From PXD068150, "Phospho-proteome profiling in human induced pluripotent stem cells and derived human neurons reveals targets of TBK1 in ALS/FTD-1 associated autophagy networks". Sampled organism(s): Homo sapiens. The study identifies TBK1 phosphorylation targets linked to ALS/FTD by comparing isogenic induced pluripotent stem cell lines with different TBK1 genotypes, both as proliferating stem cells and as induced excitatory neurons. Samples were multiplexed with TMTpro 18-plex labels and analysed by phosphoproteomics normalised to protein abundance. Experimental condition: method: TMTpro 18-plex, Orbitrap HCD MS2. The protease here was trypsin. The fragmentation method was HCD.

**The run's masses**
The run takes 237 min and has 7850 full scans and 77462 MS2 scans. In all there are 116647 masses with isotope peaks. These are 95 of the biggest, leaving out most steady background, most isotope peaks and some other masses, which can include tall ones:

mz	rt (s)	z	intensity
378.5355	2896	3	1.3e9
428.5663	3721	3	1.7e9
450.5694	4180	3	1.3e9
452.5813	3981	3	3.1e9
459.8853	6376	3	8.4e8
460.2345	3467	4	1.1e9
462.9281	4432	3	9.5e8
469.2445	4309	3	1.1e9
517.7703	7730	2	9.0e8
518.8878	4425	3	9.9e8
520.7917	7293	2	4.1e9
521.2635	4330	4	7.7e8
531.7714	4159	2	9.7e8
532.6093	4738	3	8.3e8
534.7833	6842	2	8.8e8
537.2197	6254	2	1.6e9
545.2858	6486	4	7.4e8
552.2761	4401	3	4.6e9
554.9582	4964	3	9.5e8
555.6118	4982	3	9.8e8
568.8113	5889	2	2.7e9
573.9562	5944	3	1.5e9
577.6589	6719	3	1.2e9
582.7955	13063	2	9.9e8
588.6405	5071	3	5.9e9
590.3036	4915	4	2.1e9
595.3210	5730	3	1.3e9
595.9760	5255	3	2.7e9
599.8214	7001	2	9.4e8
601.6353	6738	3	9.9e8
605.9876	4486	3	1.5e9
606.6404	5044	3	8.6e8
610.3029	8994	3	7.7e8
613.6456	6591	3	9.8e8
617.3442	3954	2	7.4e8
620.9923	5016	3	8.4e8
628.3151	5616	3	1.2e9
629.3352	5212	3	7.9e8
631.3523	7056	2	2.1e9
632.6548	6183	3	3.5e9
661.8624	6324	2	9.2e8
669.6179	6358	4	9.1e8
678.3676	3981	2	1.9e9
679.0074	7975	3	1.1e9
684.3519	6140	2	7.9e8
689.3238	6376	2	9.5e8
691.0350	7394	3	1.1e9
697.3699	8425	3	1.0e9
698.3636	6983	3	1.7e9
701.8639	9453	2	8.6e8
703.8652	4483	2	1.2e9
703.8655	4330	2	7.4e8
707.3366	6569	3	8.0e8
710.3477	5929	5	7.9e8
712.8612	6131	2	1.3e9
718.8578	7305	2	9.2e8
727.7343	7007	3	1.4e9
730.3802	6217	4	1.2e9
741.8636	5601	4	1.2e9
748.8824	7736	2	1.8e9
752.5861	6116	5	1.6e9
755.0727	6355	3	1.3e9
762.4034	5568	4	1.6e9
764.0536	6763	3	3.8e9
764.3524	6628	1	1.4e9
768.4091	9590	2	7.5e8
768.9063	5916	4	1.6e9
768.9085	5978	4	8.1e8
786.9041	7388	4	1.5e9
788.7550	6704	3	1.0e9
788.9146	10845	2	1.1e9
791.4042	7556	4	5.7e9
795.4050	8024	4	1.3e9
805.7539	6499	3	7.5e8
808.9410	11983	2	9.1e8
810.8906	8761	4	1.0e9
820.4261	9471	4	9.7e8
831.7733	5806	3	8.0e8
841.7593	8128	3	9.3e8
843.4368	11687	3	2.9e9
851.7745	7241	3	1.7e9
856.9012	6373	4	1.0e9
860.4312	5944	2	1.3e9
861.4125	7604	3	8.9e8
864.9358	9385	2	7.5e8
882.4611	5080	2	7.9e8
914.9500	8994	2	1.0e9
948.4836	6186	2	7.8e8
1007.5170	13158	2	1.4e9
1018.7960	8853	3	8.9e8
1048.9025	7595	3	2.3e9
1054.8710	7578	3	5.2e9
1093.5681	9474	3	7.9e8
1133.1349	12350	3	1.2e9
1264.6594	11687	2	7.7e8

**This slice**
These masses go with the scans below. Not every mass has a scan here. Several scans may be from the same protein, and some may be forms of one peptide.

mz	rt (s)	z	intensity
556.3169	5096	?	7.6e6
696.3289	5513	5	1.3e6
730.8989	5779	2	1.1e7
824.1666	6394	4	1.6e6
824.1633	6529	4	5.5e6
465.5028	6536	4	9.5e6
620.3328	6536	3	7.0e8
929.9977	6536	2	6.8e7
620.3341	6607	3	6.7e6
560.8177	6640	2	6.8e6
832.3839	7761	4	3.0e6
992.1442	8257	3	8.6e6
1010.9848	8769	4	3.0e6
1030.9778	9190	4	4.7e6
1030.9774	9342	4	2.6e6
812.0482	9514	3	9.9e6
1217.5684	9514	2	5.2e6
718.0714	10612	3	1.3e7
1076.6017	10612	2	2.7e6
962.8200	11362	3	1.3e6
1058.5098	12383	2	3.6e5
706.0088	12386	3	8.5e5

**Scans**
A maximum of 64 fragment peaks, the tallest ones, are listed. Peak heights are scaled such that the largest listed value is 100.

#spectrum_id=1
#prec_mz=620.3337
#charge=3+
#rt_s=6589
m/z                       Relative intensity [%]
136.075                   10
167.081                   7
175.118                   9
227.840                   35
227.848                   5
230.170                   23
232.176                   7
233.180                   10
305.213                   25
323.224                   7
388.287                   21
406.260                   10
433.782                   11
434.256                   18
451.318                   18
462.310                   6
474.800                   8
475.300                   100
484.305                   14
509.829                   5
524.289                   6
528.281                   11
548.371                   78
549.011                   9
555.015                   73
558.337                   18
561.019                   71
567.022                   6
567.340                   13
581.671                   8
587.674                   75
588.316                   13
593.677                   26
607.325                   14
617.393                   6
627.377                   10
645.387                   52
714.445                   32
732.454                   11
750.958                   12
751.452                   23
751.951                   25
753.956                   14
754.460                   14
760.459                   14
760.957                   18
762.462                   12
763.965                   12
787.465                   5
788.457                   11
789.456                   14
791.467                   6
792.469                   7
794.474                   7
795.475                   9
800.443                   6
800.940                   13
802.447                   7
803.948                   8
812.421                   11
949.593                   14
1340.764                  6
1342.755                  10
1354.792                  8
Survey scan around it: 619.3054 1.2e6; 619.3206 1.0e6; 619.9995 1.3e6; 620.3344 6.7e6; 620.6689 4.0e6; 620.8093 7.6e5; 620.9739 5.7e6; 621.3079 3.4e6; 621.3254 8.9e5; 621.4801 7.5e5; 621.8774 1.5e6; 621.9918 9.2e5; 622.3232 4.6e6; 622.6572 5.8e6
Marked peaks: cleaved tag (305.213), a1 (406.260), b2++ (433.782), b1 (434.256), y1 (451.318), b3-H3PO4++ (475.300), b3++ (524.289), y2 (548.371), p-H3PO4+++ (587.674), b5-H3PO4++ (607.325), y3-H3PO4 (617.393), y4-H3PO4 (714.445), y4 (812.421), b3-H3PO4 (949.593)
Best match: [TMTpro]-EK[TMTpro]T[Phospho]PS[Phospho]PK[TMTpro] - 0.99
From: Nuclear ubiquitous casein and cyclin-dependent kinase substrate 1 (NUCKS1, Q9H1E3)

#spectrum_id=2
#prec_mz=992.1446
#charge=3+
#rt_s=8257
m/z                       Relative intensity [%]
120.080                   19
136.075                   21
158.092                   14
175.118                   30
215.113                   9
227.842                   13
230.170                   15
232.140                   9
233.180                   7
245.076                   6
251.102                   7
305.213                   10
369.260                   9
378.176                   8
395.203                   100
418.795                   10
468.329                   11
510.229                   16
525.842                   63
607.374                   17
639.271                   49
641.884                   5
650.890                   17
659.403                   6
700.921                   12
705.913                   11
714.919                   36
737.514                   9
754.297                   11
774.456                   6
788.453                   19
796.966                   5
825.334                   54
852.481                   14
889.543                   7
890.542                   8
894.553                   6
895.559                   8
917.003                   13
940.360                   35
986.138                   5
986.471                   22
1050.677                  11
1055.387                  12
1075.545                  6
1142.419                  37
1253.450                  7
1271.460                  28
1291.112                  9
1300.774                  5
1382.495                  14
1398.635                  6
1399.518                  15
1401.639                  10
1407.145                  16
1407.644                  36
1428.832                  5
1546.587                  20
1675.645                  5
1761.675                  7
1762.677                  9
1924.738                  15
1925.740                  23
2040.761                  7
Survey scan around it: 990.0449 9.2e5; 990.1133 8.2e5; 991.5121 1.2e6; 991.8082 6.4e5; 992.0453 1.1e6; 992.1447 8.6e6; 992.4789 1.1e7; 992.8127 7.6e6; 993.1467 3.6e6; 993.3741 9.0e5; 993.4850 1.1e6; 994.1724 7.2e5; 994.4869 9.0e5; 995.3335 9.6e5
Marked peaks: immonium F (120.080), immonium Y (136.075), y1-NH3 (158.092), y1 (175.118), y2-NH3 (215.113), y2 (232.140), int. DE (245.076), int. YS (251.102), cleaved tag (305.213), b1++ (369.260), y3-NH3 (378.176), y3 (395.203), b2++ (418.795), b3++ (468.329), y4 (510.229), b4++ (525.842), b5++ (607.374), y5 (639.271), b6-H2O++ (641.884), b6++ (650.890), b7-H2O++ (705.913), b7++ (714.919), b1 (737.514), y6 (754.297), b8++ (788.453), y7 (825.334), b9++ (852.481), b10++ (917.003), y8 (940.360), p-H2O+++ (986.138), p-NH3+++ (986.471), b4 (1050.677), y9 (1055.387), b13++ (1075.545), y10 (1142.419), y11-H2O (1253.450), y11 (1271.460), b6 (1300.774), y12-NH3 (1382.495), y12 (1399.518), b7 (1428.832), y13 (1546.587), y15 (1761.675), y15 iso1 (1762.677), y16 (1924.738), y16 iso1 (1925.740)
Best match: [TMTpro]-K[TMTpro]VVDYSQFQESDDADEDYGR - 0.99
From: Nuclear ubiquitous casein and cyclin-dependent kinase substrate 1 (NUCKS1, Q9H1E3)

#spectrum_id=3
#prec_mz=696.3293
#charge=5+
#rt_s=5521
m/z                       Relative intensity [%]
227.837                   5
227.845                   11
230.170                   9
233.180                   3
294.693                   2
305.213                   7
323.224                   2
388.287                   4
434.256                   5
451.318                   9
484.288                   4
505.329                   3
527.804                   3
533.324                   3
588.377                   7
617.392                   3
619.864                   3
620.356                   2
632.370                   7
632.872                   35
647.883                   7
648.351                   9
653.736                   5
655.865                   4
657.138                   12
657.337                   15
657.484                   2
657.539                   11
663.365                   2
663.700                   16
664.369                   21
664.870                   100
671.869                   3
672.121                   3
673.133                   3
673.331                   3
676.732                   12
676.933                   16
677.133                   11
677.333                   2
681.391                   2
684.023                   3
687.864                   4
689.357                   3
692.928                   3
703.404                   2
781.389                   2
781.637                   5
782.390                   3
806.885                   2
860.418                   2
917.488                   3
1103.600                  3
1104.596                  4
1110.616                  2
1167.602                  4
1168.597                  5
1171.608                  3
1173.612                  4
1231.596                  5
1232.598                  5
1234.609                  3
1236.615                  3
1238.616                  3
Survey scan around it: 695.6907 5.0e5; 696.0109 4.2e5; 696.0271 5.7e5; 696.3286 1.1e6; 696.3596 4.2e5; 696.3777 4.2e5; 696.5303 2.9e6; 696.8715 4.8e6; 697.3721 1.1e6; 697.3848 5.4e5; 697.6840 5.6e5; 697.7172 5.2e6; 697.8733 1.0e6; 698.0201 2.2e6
Marked peaks: y2++ (294.693), cleaved tag (305.213), y1 (451.318), b3++ (484.288), b4++ (527.804), y2 (588.377), y5++ (632.872), p-H3PO4^5 (676.732), p-H3PO4^5 iso1 (676.933), p-H3PO4^5 iso2 (677.133), p-H3PO4^5 iso3 (677.333), p-NH3^5 (692.928), y3 (703.404)
Best match: [TMTpro]-K[TMTpro]DDSHS[Phospho]AEDS[Phospho]EDEK[TMTpro]EDHK[TMTpro] - 0.70; [TMTpro]-K[TMTpro]DDS[Phospho]HS[Phospho]AEDSEDEK[TMTpro]EDHK[TMTpro] - 0.10; [TMTpro]-K[TMTpro]DDS[Phospho]HSAEDS[Phospho]EDEK[TMTpro]EDHK[TMTpro] - 0.10
The peaks do not settle the modification site.
From: Nuclear ubiquitous casein and cyclin-dependent kinase substrate 1 (NUCKS1, Q9H1E3)

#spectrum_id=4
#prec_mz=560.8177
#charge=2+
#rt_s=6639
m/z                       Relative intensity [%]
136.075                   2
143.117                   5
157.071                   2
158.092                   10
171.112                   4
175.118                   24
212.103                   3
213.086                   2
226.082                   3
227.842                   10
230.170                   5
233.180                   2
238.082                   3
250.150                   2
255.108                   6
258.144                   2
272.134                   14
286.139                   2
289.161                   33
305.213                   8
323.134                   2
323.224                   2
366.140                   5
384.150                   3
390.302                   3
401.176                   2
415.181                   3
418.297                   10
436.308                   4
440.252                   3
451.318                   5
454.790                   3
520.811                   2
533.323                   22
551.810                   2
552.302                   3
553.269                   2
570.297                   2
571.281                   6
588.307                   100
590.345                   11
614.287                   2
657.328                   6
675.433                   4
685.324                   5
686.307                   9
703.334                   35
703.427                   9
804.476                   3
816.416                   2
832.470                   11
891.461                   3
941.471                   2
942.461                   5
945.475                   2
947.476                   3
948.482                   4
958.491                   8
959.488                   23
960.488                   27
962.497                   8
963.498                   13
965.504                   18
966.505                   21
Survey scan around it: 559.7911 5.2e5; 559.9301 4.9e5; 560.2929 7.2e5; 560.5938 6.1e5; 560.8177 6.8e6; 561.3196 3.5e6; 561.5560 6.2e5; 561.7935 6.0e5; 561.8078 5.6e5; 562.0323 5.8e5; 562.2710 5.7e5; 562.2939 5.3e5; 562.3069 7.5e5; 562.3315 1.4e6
Marked peaks: int. GL-CO (143.117), y1-NH3 (158.092), int. GL (171.112), y1 (175.118), y2-NH3 (272.134), int. N[Deamidated]GL (286.139), y2 (289.161), cleaved tag (305.213), a1 (390.302), y3-NH3 (401.176), int. N[Deamidated]GLE (415.181), b1 (418.297), b2 (533.323), p-H2O++ (551.810), p-NH3++ (552.302), y5-H2O (570.297), y5-NH3 (571.281), y5 (588.307), b3 (590.345), a4 (675.433), y6-H2O (685.324), y6-NH3 (686.307), y6 (703.334), b4 (703.427), a5 (804.476), b5 (832.470)
Best match: [TMTpro]-LN[Deamidated]GLENR - 0.99
From: Filamin-B (FLNB, O75369)

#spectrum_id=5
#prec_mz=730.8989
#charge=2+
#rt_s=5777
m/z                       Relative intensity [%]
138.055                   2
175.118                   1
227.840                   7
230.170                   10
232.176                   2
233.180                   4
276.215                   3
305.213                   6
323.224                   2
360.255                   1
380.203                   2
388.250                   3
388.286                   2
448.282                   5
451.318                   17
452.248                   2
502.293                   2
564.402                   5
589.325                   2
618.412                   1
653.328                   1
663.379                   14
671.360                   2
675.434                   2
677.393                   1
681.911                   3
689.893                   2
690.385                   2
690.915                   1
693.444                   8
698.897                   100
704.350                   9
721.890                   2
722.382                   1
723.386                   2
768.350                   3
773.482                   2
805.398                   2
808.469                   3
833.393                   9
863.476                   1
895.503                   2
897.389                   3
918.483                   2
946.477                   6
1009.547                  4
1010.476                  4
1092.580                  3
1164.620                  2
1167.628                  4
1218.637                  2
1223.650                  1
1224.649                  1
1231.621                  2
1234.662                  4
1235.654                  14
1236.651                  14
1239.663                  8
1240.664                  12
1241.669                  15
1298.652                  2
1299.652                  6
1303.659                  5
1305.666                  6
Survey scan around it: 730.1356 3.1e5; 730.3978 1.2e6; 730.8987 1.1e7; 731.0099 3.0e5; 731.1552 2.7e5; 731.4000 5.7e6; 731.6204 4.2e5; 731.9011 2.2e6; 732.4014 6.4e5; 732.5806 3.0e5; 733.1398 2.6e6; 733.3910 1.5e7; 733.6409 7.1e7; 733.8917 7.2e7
Marked peaks: cleaved tag (305.213), y1 (451.318), b1 (452.248), b2-CH4SO (502.293), y2 (564.402), b3-CH4SO (589.325), b3 (653.328), y3-H2O (675.434), y3 (693.444), p-CH4SO++ (698.897), b4-CH4SO (704.350), p-H2O++ (721.890), p-NH3++ (722.382), b4 (768.350), y4 (808.469), b5-CH4SO (833.393), y5 (895.503), b5 (897.389), b6-CH4SO (946.477), y6 (1009.547), b6 (1010.476)
Best match: [TMTpro]-M[Oxidation]NSDEIK[TMTpro] - 0.99
From: Large subunit GTPase 1 homolog (LSG1, Q9H089)

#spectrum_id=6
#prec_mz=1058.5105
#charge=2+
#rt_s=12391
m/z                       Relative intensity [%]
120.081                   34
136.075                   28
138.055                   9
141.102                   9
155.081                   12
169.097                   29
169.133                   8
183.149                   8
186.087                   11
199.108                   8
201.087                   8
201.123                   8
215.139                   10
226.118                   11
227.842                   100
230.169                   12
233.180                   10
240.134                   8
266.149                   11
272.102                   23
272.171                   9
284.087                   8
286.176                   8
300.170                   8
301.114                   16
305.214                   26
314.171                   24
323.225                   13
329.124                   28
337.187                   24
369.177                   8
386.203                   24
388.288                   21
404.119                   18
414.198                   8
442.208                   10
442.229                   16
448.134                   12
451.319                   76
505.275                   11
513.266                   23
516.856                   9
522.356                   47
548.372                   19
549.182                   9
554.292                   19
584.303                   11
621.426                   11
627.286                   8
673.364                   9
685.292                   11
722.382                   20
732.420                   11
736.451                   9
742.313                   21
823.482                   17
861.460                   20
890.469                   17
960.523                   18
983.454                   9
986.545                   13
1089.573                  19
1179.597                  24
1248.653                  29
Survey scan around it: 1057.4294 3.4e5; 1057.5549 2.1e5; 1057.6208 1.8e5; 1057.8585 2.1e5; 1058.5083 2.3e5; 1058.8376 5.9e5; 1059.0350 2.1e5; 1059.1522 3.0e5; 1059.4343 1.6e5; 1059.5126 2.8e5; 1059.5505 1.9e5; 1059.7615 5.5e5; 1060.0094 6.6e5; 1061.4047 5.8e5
Marked peaks: b2 (201.087), a3 (286.176), cleaved tag (305.214), b3 (314.171), int. AWPS (442.208), b4 (442.229), y1 (451.319), b5 (513.266), y2 (522.356), b6 (584.303), y9-H3PO4 (1248.653)
Best match: [Acetyl]-SAIQAAWPSGT[Phospho]EC[Carbamidomethyl]IAK[TMTpro] - 0.60; [Acetyl]-SAIQAAWPS[Phospho]GTEC[Carbamidomethyl]IAK[TMTpro] - 0.35
The peaks do not settle the modification site.
From: Tyrosine-protein kinase CSK (CSK, P41240)

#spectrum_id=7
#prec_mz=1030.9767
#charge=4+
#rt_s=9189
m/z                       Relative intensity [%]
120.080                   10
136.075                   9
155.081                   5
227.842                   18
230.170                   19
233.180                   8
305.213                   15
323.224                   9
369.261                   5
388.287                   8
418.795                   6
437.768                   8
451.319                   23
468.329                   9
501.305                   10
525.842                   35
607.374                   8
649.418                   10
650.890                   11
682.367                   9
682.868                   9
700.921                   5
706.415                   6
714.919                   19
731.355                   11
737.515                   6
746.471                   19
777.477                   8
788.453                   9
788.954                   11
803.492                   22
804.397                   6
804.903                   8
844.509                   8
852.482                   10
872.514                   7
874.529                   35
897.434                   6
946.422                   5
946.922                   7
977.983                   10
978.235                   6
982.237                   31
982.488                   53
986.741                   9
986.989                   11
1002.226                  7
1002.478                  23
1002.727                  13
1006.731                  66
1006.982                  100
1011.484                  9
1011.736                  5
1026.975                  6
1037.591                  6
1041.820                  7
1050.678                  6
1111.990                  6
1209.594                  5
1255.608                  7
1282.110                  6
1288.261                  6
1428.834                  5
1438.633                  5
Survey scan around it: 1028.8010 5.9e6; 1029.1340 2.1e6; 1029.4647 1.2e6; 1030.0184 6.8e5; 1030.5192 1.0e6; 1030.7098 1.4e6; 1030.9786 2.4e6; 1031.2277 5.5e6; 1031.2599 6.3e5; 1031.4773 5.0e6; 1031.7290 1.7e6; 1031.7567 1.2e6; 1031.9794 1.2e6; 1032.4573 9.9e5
Compared with scan 2, the neutral mass is about 1146.47 Da heavier. Recurring here: that scan's b4, b4++, b5++, b6++, b7, b7++, b8++ and b9++.
Marked peaks: immonium F (120.080), immonium Y (136.075), cleaved tag (305.213), b1++ (369.261), b2++ (418.795), y1 (451.319), b3++ (468.329), b4++ (525.842), b5++ (607.374), y3 (649.418), b6++ (650.890), y10-H3PO4++ (682.367), y10-H3PO4++ iso1 (682.868), b7++ (714.919), y10++ (731.355), b1 (737.515), y4 (746.471), b8++ (788.453), b8++ iso1 (788.954), y5 (803.492), y12-H3PO4++ (804.397), y12-H3PO4++ iso1 (804.903), b9++ (852.482), y6-H3PO4 (872.514), y14-H3PO4++ (897.434), y14++ (946.422), y14++ iso1 (946.922), b4 (1050.678), b7 (1428.834)
Best match: [TMTpro]-K[TMTpro]VVDYSQFQES[Phospho]DDADEDYGRDS[Phospho]GPPTK[TMTpro] - 0.99
From: Nuclear ubiquitous casein and cyclin-dependent kinase substrate 1 (NUCKS1, Q9H1E3)

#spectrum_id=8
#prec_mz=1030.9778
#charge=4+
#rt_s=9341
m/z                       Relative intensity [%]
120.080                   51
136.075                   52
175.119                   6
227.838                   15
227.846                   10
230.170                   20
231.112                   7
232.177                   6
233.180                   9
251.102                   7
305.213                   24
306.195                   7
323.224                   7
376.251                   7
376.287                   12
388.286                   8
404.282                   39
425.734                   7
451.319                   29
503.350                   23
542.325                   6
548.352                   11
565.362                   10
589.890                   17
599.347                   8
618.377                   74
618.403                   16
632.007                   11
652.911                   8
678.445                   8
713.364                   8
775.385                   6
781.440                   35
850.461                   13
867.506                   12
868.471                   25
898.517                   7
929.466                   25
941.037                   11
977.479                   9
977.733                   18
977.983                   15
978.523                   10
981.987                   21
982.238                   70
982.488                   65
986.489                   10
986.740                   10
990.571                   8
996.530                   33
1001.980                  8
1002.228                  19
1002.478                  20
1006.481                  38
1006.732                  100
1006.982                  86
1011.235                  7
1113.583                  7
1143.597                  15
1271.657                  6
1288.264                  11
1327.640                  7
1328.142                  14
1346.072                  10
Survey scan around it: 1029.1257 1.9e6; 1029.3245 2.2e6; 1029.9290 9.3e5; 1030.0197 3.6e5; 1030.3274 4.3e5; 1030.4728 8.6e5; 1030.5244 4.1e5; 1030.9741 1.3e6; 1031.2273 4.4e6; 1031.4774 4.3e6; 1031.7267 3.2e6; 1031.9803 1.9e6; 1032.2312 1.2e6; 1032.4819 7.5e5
Marked peaks: immonium F (120.080), immonium Y (136.075), int. YS (251.102), cleaved tag (305.213), a1 (376.287), b1 (404.282), y1 (451.319), b2 (503.350), y5++ (589.890), b3 (618.377), y6++ (618.403), y11+++ (632.007), y7-H3PO4++ (652.911), y13+++ (713.364), y15+++ (775.385), b4 (781.440), b5-H2O (850.461), b5 (868.471), y11-H3PO4++ (898.517), b6-H2O (978.523), b6 (996.530), p-H3PO4++++ (1006.481), p-H3PO4++++ iso1 (1006.732), p-H3PO4++++ iso2 (1006.982), y15-H3PO4++ (1113.583), b7 (1143.597), b8 (1271.657)
Best match: [TMTpro]-VVDYSQFQES[Phospho]DDADEDYGRDS[Phospho]GPPTK[TMTpro]K[TMTpro] - 0.98
From: Nuclear ubiquitous casein and cyclin-dependent kinase substrate 1 (NUCKS1, Q9H1E3)

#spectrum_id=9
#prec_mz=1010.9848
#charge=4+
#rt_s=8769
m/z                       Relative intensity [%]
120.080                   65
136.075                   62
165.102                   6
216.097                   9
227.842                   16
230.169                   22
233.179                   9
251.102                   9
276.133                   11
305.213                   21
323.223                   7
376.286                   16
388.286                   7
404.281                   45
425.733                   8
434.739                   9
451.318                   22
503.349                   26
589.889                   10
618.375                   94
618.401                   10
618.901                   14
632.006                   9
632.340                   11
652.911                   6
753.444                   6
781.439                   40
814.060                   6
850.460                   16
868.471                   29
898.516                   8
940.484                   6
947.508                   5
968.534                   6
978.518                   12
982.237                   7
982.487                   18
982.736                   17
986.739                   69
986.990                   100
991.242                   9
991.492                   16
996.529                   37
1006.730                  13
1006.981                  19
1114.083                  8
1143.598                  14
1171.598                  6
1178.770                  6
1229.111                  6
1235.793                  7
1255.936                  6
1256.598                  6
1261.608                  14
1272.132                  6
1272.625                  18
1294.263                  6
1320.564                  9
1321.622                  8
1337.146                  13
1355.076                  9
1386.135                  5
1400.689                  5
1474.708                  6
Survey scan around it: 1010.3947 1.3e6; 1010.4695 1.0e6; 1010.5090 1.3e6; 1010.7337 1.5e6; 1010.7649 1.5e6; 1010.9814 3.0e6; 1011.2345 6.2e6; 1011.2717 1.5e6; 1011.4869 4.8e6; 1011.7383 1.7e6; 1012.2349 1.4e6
Relative to scan 8, this peptide measures about 79.97 Da lighter. The peaks in common include scan 8's b4, b5, b6, b7, y1, y5++, y6++ and y11+++.
Marked peaks: immonium F (120.080), immonium Y (136.075), int. SQ (216.097), int. YS (251.102), int. QF (276.133), cleaved tag (305.213), a1 (376.286), b1 (404.281), y1 (451.318), b2 (503.349), y5++ (589.889), b3 (618.375), y6++ (618.401), y6++ iso1 (618.901), y11+++ (632.006), y11+++ iso1 (632.340), y7-H3PO4++ (652.911), a4 (753.444), b4 (781.439), b5-H2O (850.460), b5 (868.471), y11-H3PO4++ (898.516), y11++ (947.508), a6 (968.534), b6-H2O (978.518), b6 (996.529), p-NH3++++ (1006.730), p-NH3++++ iso1 (1006.981), b7 (1143.598), y5 (1178.770), y6 (1235.793), y18-H3PO4++ (1272.132), y18-H3PO4++ iso1 (1272.625), b9 (1400.689)
Best match: [TMTpro]-VVDYSQFQESDDADEDYGRDS[Phospho]GPPTK[TMTpro]K[TMTpro] - 0.99
From: Nuclear ubiquitous casein and cyclin-dependent kinase substrate 1 (NUCKS1, Q9H1E3)

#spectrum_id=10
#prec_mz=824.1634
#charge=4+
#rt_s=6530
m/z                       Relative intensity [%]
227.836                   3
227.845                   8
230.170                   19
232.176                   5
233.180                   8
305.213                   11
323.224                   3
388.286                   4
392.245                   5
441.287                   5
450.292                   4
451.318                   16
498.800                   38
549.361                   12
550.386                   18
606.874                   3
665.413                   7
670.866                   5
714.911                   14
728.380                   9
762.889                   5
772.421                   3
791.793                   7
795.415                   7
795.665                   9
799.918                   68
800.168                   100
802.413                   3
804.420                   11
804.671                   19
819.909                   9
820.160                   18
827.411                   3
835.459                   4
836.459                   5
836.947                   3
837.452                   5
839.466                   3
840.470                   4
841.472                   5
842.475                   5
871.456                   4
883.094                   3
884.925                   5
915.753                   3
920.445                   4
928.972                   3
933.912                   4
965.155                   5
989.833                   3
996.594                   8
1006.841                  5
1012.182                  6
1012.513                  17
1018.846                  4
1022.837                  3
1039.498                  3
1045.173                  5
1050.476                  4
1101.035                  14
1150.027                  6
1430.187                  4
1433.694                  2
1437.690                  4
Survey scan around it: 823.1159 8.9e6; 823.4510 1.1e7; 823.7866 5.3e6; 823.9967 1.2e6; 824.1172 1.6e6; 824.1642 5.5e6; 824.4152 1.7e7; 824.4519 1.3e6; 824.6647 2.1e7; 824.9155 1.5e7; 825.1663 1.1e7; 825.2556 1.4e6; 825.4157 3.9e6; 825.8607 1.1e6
Marked peaks: cleaved tag (305.213), b1 (392.245), b3++ (441.287), y1 (451.318), y4++ (549.361), y2 (550.386), y5++ (606.874), y3 (665.413), y7++ (714.911), y8++ (772.421), p-NH3++++ (819.909), p-NH3++++ iso1 (820.160), y9++ (836.947), y9++ iso1 (837.452), y10-H3PO4++ (871.456), y10++ (920.445), y11-H3PO4++ (928.972), y14-H3PO4++ (1101.035), y14++ (1150.027)
Best match: [TMTpro]-SGK[TMTpro]NSQEDS[Phospho]EDSEDK[TMTpro]DVK[TMTpro] - 0.90
From: Nuclear ubiquitous casein and cyclin-dependent kinase substrate 1 (NUCKS1, Q9H1E3)

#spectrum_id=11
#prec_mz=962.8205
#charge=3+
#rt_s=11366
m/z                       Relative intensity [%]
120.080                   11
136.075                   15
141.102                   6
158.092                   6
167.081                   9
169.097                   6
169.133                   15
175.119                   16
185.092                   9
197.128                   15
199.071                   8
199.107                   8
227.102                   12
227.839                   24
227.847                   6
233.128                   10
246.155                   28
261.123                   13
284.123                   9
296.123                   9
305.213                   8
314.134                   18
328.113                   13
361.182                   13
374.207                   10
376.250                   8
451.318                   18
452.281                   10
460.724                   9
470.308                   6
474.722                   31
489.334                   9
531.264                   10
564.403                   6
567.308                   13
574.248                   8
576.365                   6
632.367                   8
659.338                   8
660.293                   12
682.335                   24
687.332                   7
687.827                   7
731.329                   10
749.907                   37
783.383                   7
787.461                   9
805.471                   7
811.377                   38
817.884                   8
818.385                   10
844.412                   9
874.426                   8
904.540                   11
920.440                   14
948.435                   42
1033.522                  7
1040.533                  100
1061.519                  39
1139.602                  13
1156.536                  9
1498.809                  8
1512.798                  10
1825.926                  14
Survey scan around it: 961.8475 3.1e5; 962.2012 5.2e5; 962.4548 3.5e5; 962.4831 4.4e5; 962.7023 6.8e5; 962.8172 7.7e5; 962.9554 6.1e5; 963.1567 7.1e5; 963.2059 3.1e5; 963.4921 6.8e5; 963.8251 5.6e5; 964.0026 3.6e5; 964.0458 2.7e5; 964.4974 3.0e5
Marked peaks: immonium F (120.080), immonium Y (136.075), int. AP-CO (141.102), y1-NH3 (158.092), int. SP-H2O (167.081), int. AP (169.097), int. VP-CO (169.133), y1 (175.119), int. SP (185.092), int. VP (197.128), int. PE-CO (199.107), int. PE (227.102), int. PY-CO (233.128), y2 (246.155), int. PY (261.123), int. PES-H2O (296.123), cleaved tag (305.213), int. PES (314.134), y3 (361.182), int. PYL (374.207), b1 (452.281), b5++ (474.722), b6++ (531.264), b2 (567.308), int. PESPY (574.248), y6 (660.293), b3 (682.335), int. PESPYL (687.332), b9++ (687.827), y7 (731.329), a4 (783.383), b4 (811.377), b11++ (817.884), b11++ iso1 (818.385), y8 (844.412), b12++ (874.426), a5 (920.440), b5 (948.435), a6 (1033.522), y10 (1040.533), b6 (1061.519), y11 (1139.602), y14 (1512.798), y17 (1825.926)
Best match: [TMTpro]-FN[Deamidated]DEHIPESPYLVPVIAPSDDAR - 0.99
From: Filamin-B (FLNB, O75369)

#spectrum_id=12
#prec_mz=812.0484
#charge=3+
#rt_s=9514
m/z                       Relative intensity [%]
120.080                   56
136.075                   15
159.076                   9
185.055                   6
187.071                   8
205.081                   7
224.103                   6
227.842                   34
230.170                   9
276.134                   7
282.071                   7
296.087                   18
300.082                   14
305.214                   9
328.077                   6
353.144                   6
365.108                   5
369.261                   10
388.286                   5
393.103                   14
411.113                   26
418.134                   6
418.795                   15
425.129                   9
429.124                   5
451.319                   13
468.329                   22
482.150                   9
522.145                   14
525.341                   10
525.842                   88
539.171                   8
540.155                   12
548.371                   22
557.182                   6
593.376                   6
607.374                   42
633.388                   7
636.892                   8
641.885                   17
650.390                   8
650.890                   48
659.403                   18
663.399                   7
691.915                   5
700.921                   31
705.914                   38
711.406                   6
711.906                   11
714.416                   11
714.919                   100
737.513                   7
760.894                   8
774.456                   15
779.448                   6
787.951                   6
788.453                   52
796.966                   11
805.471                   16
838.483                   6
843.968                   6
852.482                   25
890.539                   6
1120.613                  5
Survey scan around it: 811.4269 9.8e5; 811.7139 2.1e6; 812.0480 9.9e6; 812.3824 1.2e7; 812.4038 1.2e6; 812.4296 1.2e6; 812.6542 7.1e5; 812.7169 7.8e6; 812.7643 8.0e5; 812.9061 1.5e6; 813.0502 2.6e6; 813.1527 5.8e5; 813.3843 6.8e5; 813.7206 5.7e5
Compared with scan 7, this peptide measures about 1686.75 Da lighter. The peaks in common include scan 7's b2++, b3++, b4++, b5++, b6++, b7++, b8++ and b9++.
Marked peaks: immonium F (120.080), immonium Y (136.075), y2-H2O (187.071), y2 (205.081), int. QF (276.134), cleaved tag (305.214), b1++ (369.261), b2++ (418.795), b3++ (468.329), b4++ (525.842), b5++ (607.374), b6-H2O++ (641.885), b6++ (650.890), b7-H2O++ (705.914), b7++ (714.919), b1 (737.513), b8-H2O++ (779.448), b8++ (788.453), b9-NH3++ (843.968), b9++ (852.482)
Best match: [TMTpro]-K[TMTpro]VVDYSQFQES[Phospho]DDAD - 0.98
From: Nuclear ubiquitous casein and cyclin-dependent kinase substrate 1 (NUCKS1, Q9H1E3)

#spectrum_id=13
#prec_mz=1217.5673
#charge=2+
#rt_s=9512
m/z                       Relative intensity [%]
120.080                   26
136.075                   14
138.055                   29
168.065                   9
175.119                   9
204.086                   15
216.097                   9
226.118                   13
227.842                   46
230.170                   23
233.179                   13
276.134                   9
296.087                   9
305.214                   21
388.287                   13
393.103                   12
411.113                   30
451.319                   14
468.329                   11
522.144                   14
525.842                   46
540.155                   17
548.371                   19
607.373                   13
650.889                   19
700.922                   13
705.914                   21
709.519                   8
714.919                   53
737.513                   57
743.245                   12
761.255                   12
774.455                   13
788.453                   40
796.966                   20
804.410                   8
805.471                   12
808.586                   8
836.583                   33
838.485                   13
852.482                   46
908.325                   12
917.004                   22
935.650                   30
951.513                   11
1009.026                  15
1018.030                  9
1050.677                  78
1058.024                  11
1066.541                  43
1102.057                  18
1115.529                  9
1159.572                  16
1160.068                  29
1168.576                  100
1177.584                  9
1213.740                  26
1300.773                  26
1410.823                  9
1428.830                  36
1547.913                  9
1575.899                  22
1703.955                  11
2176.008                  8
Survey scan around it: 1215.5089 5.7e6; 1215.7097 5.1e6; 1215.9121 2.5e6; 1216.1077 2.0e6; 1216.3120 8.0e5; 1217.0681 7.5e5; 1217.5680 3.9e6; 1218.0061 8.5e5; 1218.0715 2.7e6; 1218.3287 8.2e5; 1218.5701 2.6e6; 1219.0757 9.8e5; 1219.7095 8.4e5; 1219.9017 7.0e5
Same neutral mass as scan 12, at another charge and at about the same time. Recurring here: that scan's b1, b7++, b8++ and b9++.
Marked peaks: immonium F (120.080), immonium Y (136.075), int. SQ (216.097), int. QF (276.134), cleaved tag (305.214), b7-H2O++ (705.914), a1 (709.519), b7++ (714.919), b1 (737.513), y7-H3PO4 (761.255), b8++ (788.453), a2 (808.586), b2 (836.583), b9++ (852.482), y8-H3PO4 (908.325), b10++ (917.004), b3 (935.650), b11-H3PO4++ (951.513), b12-H3PO4++ (1009.026), b4 (1050.677), b12++ (1058.024), b13-H3PO4++ (1066.541), b14-H3PO4++ (1102.057), b13++ (1115.529), p-H3PO4++ (1168.576), b5 (1213.740), b6 (1300.773), b7-H2O (1410.823), b7 (1428.830), a8 (1547.913), b8 (1575.899), b9 (1703.955)
Best match: [TMTpro]-K[TMTpro]VVDYSQFQES[Phospho]DDAD - 0.99
From: Nuclear ubiquitous casein and cyclin-dependent kinase substrate 1 (NUCKS1, Q9H1E3)

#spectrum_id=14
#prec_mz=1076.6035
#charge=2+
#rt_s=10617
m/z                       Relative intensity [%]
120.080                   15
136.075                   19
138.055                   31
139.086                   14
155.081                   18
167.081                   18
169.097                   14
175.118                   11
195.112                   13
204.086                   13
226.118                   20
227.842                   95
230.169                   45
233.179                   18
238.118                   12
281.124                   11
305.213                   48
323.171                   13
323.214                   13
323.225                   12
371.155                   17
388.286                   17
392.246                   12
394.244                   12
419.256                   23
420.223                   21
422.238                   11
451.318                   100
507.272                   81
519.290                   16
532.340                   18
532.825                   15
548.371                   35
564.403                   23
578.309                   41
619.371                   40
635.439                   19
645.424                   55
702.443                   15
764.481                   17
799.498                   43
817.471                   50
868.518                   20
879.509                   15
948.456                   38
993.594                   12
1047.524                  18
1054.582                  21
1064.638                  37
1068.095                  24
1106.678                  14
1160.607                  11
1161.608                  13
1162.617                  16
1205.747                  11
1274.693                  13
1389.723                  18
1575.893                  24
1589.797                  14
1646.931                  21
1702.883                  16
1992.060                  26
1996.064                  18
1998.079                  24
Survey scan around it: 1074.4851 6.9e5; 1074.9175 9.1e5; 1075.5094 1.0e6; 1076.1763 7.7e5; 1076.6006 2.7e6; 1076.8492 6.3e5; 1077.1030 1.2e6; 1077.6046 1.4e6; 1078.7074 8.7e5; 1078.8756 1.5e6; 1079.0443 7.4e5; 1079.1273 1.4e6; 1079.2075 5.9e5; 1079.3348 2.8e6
Marked peaks: cleaved tag (305.213), int. PTGD (371.155), b1 (392.246), y1 (451.318), b2 (507.272), y2 (564.403), b3 (578.309), y3 (635.439), y4 (764.481), y5 (879.509), b7 (948.456), b8 (1047.524), p-NH3++ (1068.095), b9 (1160.607), b9 iso1 (1161.608), b9 iso2 (1162.617)
Best match: [TMTpro]-SDAPTGDVLLDEALK[TMTpro] - 0.99
From: Golgi phosphoprotein 3 (GOLPH3, Q9H4A6)

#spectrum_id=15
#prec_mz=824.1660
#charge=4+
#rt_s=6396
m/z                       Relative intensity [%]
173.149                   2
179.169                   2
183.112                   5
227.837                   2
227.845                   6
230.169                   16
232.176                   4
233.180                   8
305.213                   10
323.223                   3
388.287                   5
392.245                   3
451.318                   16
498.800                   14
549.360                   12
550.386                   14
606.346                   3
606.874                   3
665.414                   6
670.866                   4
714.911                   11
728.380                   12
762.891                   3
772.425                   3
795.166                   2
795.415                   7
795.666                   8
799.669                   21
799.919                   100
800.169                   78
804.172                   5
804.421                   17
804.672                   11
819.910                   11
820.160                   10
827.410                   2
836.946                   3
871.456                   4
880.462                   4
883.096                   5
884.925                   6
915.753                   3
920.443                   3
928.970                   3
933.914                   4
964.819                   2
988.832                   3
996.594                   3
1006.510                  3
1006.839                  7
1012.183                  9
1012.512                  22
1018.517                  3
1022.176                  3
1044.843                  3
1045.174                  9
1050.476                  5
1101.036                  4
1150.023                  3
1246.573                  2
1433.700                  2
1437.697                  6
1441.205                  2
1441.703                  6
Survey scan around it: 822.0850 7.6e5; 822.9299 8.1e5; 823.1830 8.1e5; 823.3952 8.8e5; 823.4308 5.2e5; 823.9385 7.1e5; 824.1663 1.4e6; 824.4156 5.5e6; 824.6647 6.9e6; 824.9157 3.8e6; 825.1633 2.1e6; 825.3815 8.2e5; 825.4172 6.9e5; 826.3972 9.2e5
The same precursor as scan 10, but 2 min earlier. Recurring here: that scan's y3, y4++, y5++, y7++, y8++, y9++, y10++ and y14++.
Marked peaks: cleaved tag (305.213), b1 (392.245), y1 (451.318), y4++ (549.360), y2 (550.386), y5++ (606.874), y3 (665.414), y7++ (714.911), y8++ (772.425), p-H3PO4++++ (799.669), p-NH3++++ (819.910), p-NH3++++ iso1 (820.160), y9++ (836.946), y10-H3PO4++ (871.456), y10++ (920.443), y11-H3PO4++ (928.970), y14-H3PO4++ (1101.036), y14++ (1150.023)
Best match: [TMTpro]-SGK[TMTpro]NSQEDS[Phospho]EDSEDK[TMTpro]DVK[TMTpro] - 0.95
From: Nuclear ubiquitous casein and cyclin-dependent kinase substrate 1 (NUCKS1, Q9H1E3)

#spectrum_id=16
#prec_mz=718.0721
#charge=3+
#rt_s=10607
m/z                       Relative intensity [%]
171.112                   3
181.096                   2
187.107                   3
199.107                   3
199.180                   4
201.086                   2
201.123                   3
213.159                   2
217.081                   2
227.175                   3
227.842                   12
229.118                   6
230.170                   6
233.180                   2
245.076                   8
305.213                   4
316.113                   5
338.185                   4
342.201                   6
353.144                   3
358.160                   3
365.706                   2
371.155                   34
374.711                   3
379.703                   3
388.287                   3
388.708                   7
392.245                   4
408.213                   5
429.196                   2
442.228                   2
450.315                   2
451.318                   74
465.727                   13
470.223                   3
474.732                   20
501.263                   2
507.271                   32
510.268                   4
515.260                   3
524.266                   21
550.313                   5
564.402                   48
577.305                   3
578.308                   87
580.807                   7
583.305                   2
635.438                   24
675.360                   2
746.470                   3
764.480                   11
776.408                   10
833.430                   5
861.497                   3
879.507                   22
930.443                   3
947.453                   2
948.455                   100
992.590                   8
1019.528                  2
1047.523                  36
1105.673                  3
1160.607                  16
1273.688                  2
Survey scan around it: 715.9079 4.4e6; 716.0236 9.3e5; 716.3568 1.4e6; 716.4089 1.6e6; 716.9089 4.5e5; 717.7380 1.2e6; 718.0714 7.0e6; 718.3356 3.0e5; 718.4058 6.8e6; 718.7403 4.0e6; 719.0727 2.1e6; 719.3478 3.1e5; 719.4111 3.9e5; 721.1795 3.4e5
Same neutral mass as scan 14, at another charge and at about the same time. Recurring here: scan 14's b7, b8, b9, y1, y2, y3, y4 and y5.
Marked peaks: int. PT-CO (171.112), int. PT-H2O (181.096), int. PT (199.107), int. LL-CO (199.180), int. EA (201.086), int. LD-CO (201.123), int. VL (213.159), int. DE-CO (217.081), int. LL (227.175), int. LD (229.118), int. DE (245.076), cleaved tag (305.213), int. DEA (316.113), int. LLD (342.201), int. LDE (358.160), int. PTGD (371.155), b1 (392.245), int. LDEA (429.196), y1 (451.318), int. PTGDV (470.223), b2 (507.271), a3 (550.313), y2 (564.402), b3 (578.308), int. PTGDVL (583.305), y3 (635.438), b4 (675.360), y4-H2O (746.470), y4 (764.480), b5 (776.408), b6 (833.430), y5-H2O (861.497), y5 (879.507), b7-H2O (930.443), b7 (948.455), y6 (992.590), a8 (1019.528), b8 (1047.523), y7 (1105.673), b9 (1160.607), b10 (1273.688)
Best match: [TMTpro]-SDAPTGDVLLDEALK[TMTpro] - 0.99
From: Golgi phosphoprotein 3 (GOLPH3, Q9H4A6)

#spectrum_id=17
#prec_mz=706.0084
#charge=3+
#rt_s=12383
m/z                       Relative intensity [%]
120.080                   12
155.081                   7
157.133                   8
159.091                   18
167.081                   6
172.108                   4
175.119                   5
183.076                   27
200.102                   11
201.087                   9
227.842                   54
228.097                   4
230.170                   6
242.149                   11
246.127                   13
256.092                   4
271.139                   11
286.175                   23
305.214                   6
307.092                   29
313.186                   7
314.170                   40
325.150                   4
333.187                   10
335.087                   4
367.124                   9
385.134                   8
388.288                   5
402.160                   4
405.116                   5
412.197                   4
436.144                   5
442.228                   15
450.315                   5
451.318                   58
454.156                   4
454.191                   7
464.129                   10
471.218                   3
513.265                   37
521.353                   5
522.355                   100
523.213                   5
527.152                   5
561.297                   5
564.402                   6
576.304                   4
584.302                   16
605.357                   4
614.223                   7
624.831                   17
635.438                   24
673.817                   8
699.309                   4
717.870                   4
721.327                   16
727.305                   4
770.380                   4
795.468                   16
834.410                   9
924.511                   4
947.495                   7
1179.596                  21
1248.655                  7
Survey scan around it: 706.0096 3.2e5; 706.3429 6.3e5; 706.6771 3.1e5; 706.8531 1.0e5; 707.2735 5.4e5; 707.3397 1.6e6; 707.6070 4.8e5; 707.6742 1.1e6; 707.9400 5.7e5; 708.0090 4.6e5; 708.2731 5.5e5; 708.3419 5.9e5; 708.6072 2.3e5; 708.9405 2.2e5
Marked peaks: immonium W (159.091), int. QA-CO (172.108), b2-H2O (183.076), int. QA (200.102), b2 (201.087), int. IQ (242.149), int. QAA (271.139), a3 (286.175), cleaved tag (305.214), int. AIQ (313.186), b3 (314.170), b4 (442.228), y1 (451.318), b5 (513.265), y2 (522.355), y8-H3PO4++ (576.304), b6 (584.302), y9-H3PO4++ (624.831), y3 (635.438), y9++ (673.817), y10-H3PO4++ (717.870), b7 (770.380), y4 (795.468), y5 (924.511), y9-H3PO4 (1248.655)
Best match: [Acetyl]-SAIQAAWPS[Phospho]GTEC[Carbamidomethyl]IAK[TMTpro] - 0.80; [Acetyl]-SAIQAAWPSGT[Phospho]EC[Carbamidomethyl]IAK[TMTpro] - 0.15
The peaks do not settle the modification site.
From: Tyrosine-protein kinase CSK (CSK, P41240)

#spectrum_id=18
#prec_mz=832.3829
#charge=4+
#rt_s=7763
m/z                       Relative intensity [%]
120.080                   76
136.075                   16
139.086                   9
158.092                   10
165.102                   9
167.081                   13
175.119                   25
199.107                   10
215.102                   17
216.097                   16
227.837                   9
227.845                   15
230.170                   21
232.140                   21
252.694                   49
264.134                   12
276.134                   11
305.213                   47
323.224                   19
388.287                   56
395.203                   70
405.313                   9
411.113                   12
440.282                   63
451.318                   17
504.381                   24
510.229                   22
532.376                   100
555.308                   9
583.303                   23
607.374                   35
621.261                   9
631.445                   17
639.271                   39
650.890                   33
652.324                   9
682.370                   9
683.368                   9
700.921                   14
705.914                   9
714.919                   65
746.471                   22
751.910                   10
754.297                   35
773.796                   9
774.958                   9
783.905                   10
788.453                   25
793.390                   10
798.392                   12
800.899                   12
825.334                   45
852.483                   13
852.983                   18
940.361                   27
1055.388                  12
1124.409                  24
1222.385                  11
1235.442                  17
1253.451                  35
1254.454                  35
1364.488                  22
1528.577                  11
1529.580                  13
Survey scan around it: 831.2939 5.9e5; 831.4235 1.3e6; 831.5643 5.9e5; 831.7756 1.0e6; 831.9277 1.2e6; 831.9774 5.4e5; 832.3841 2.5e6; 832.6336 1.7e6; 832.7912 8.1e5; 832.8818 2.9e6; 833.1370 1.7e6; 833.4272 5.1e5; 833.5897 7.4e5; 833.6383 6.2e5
Marked peaks: immonium F (120.080), immonium Y (136.075), y1-NH3 (158.092), y1 (175.119), y2 (232.140), cleaved tag (305.213), y3 (395.203), y4 (510.229), y5-H2O (621.261), int. K[TMTpro]VV (631.445), y5 (639.271), int. K[TMTpro]VVD (746.471), y6 (754.297), y7 (825.334), y8 (940.361), y9 (1055.388), y10-H3PO4 (1124.409), y10 (1222.385), y11-H3PO4 (1253.451), y11-H3PO4 iso1 (1254.454), y13-H3PO4 (1528.577), y13-H3PO4 iso1 (1529.580)
Best match: [TMTpro]-N[Deamidated]RK[TMTpro]VVDYSQFQES[Phospho]DDADEDYGR at M+1 - 0.70; [TMTpro]-NRK[TMTpro]VVDYSQ[Deamidated]FQES[Phospho]DDADEDYGR at M+1 - 0.10
From: Nuclear ubiquitous casein and cyclin-dependent kinase substrate 1 (NUCKS1, Q9H1E3), if the peptide is right

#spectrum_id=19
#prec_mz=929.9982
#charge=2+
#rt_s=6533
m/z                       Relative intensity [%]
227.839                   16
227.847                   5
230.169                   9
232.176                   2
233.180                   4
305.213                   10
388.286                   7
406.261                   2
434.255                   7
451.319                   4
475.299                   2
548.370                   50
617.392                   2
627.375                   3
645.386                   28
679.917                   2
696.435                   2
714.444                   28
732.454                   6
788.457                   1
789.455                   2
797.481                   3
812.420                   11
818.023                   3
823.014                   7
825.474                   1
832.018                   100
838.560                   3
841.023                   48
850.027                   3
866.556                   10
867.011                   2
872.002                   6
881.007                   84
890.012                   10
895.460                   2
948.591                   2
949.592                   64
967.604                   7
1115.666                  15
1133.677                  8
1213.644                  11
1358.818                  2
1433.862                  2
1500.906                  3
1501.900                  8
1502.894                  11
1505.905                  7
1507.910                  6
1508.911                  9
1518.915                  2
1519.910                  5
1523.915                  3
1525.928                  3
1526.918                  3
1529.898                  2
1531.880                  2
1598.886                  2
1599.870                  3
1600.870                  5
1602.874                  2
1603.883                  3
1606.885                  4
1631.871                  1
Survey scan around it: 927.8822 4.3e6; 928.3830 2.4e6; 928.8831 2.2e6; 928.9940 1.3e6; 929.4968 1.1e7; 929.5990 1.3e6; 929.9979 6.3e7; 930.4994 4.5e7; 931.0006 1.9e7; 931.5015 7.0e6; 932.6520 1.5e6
Same neutral mass as scan 1, in a different charge state. Recurring here: scan 1's b1, y1, y2 and y4.
Marked peaks: cleaved tag (305.213), a1 (406.261), b1 (434.255), y1 (451.319), y2 (548.370), y3-H3PO4 (617.392), y4-H3PO4 (714.444), y4 (812.420), a2 (838.560), b2 (866.556), p-H3PO4++ (881.007), y5-H3PO4 (895.460), b3-H3PO4 (949.592), b5-H3PO4 (1213.644)
Best match: [TMTpro]-EK[TMTpro]T[Phospho]PS[Phospho]PK[TMTpro] - 0.99
From: Nuclear ubiquitous casein and cyclin-dependent kinase substrate 1 (NUCKS1, Q9H1E3)

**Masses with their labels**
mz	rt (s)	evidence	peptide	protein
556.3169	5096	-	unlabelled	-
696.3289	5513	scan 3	[TMTpro]-K[TMTpro]DDSHS[Phospho]AEDS[Phospho]EDEK[TMTpro]EDHK[TMTpro] (site uncertain)	NUCKS1
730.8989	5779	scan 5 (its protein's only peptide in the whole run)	[TMTpro]-M[Oxidation]NSDEIK[TMTpro]	LSG1 (rests on one peptide)
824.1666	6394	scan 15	[TMTpro]-SGK[TMTpro]NSQEDS[Phospho]EDSEDK[TMTpro]DVK[TMTpro]	NUCKS1
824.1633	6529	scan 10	[TMTpro]-SGK[TMTpro]NSQEDS[Phospho]EDSEDK[TMTpro]DVK[TMTpro]	NUCKS1
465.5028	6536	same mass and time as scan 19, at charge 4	[TMTpro]-EK[TMTpro]T[Phospho]PS[Phospho]PK[TMTpro]	NUCKS1
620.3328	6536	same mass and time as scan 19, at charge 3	[TMTpro]-EK[TMTpro]T[Phospho]PS[Phospho]PK[TMTpro]	NUCKS1
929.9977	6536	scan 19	[TMTpro]-EK[TMTpro]T[Phospho]PS[Phospho]PK[TMTpro]	NUCKS1
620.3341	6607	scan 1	[TMTpro]-EK[TMTpro]T[Phospho]PS[Phospho]PK[TMTpro]	NUCKS1
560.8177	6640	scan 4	[TMTpro]-LN[Deamidated]GLENR	FLNB
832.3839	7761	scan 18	[TMTpro]-N[Deamidated]RK[TMTpro]VVDYSQFQES[Phospho]DDADEDYGR at M+1 (uncertain)	NUCKS1, if the peptide is right
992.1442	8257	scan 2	[TMTpro]-K[TMTpro]VVDYSQFQESDDADEDYGR	NUCKS1
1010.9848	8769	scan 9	[TMTpro]-VVDYSQFQESDDADEDYGRDS[Phospho]GPPTK[TMTpro]K[TMTpro]	NUCKS1
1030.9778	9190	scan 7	[TMTpro]-K[TMTpro]VVDYSQFQES[Phospho]DDADEDYGRDS[Phospho]GPPTK[TMTpro]	NUCKS1
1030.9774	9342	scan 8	[TMTpro]-VVDYSQFQES[Phospho]DDADEDYGRDS[Phospho]GPPTK[TMTpro]K[TMTpro]	NUCKS1
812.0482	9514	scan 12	[TMTpro]-K[TMTpro]VVDYSQFQES[Phospho]DDAD	NUCKS1
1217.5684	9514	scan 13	[TMTpro]-K[TMTpro]VVDYSQFQES[Phospho]DDAD	NUCKS1
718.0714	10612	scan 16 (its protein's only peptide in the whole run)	[TMTpro]-SDAPTGDVLLDEALK[TMTpro]	GOLPH3 (rests on one peptide)
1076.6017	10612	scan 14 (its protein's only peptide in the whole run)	[TMTpro]-SDAPTGDVLLDEALK[TMTpro]	GOLPH3 (rests on one peptide)
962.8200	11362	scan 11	[TMTpro]-FN[Deamidated]DEHIPESPYLVPVIAPSDDAR	FLNB
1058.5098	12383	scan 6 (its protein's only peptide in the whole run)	[Acetyl]-SAIQAAWPSGT[Phospho]EC[Carbamidomethyl]IAK[TMTpro] (site uncertain)	CSK (rests on one peptide)
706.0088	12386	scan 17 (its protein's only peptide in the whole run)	[Acetyl]-SAIQAAWPS[Phospho]GTEC[Carbamidomethyl]IAK[TMTpro] (site uncertain)	CSK (rests on one peptide)

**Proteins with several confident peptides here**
- Scans 1, 2, 3, 7, 8, 9, 10, 12, 13, 15 and 19: 7 peptides of Nuclear ubiquitous casein and cyclin-dependent kinase substrate 1 (NUCKS1, Q9H1E3). These scans cover residues 9-36, 50-67, 70-87 and 200-206 of its 243 residues. Scan 18 may belong here too.
- Scans 4 and 11: 2 peptides of Filamin-B (FLNB, O75369). These scans cover residues 949-955 and 2266-2288 of its 2602 residues.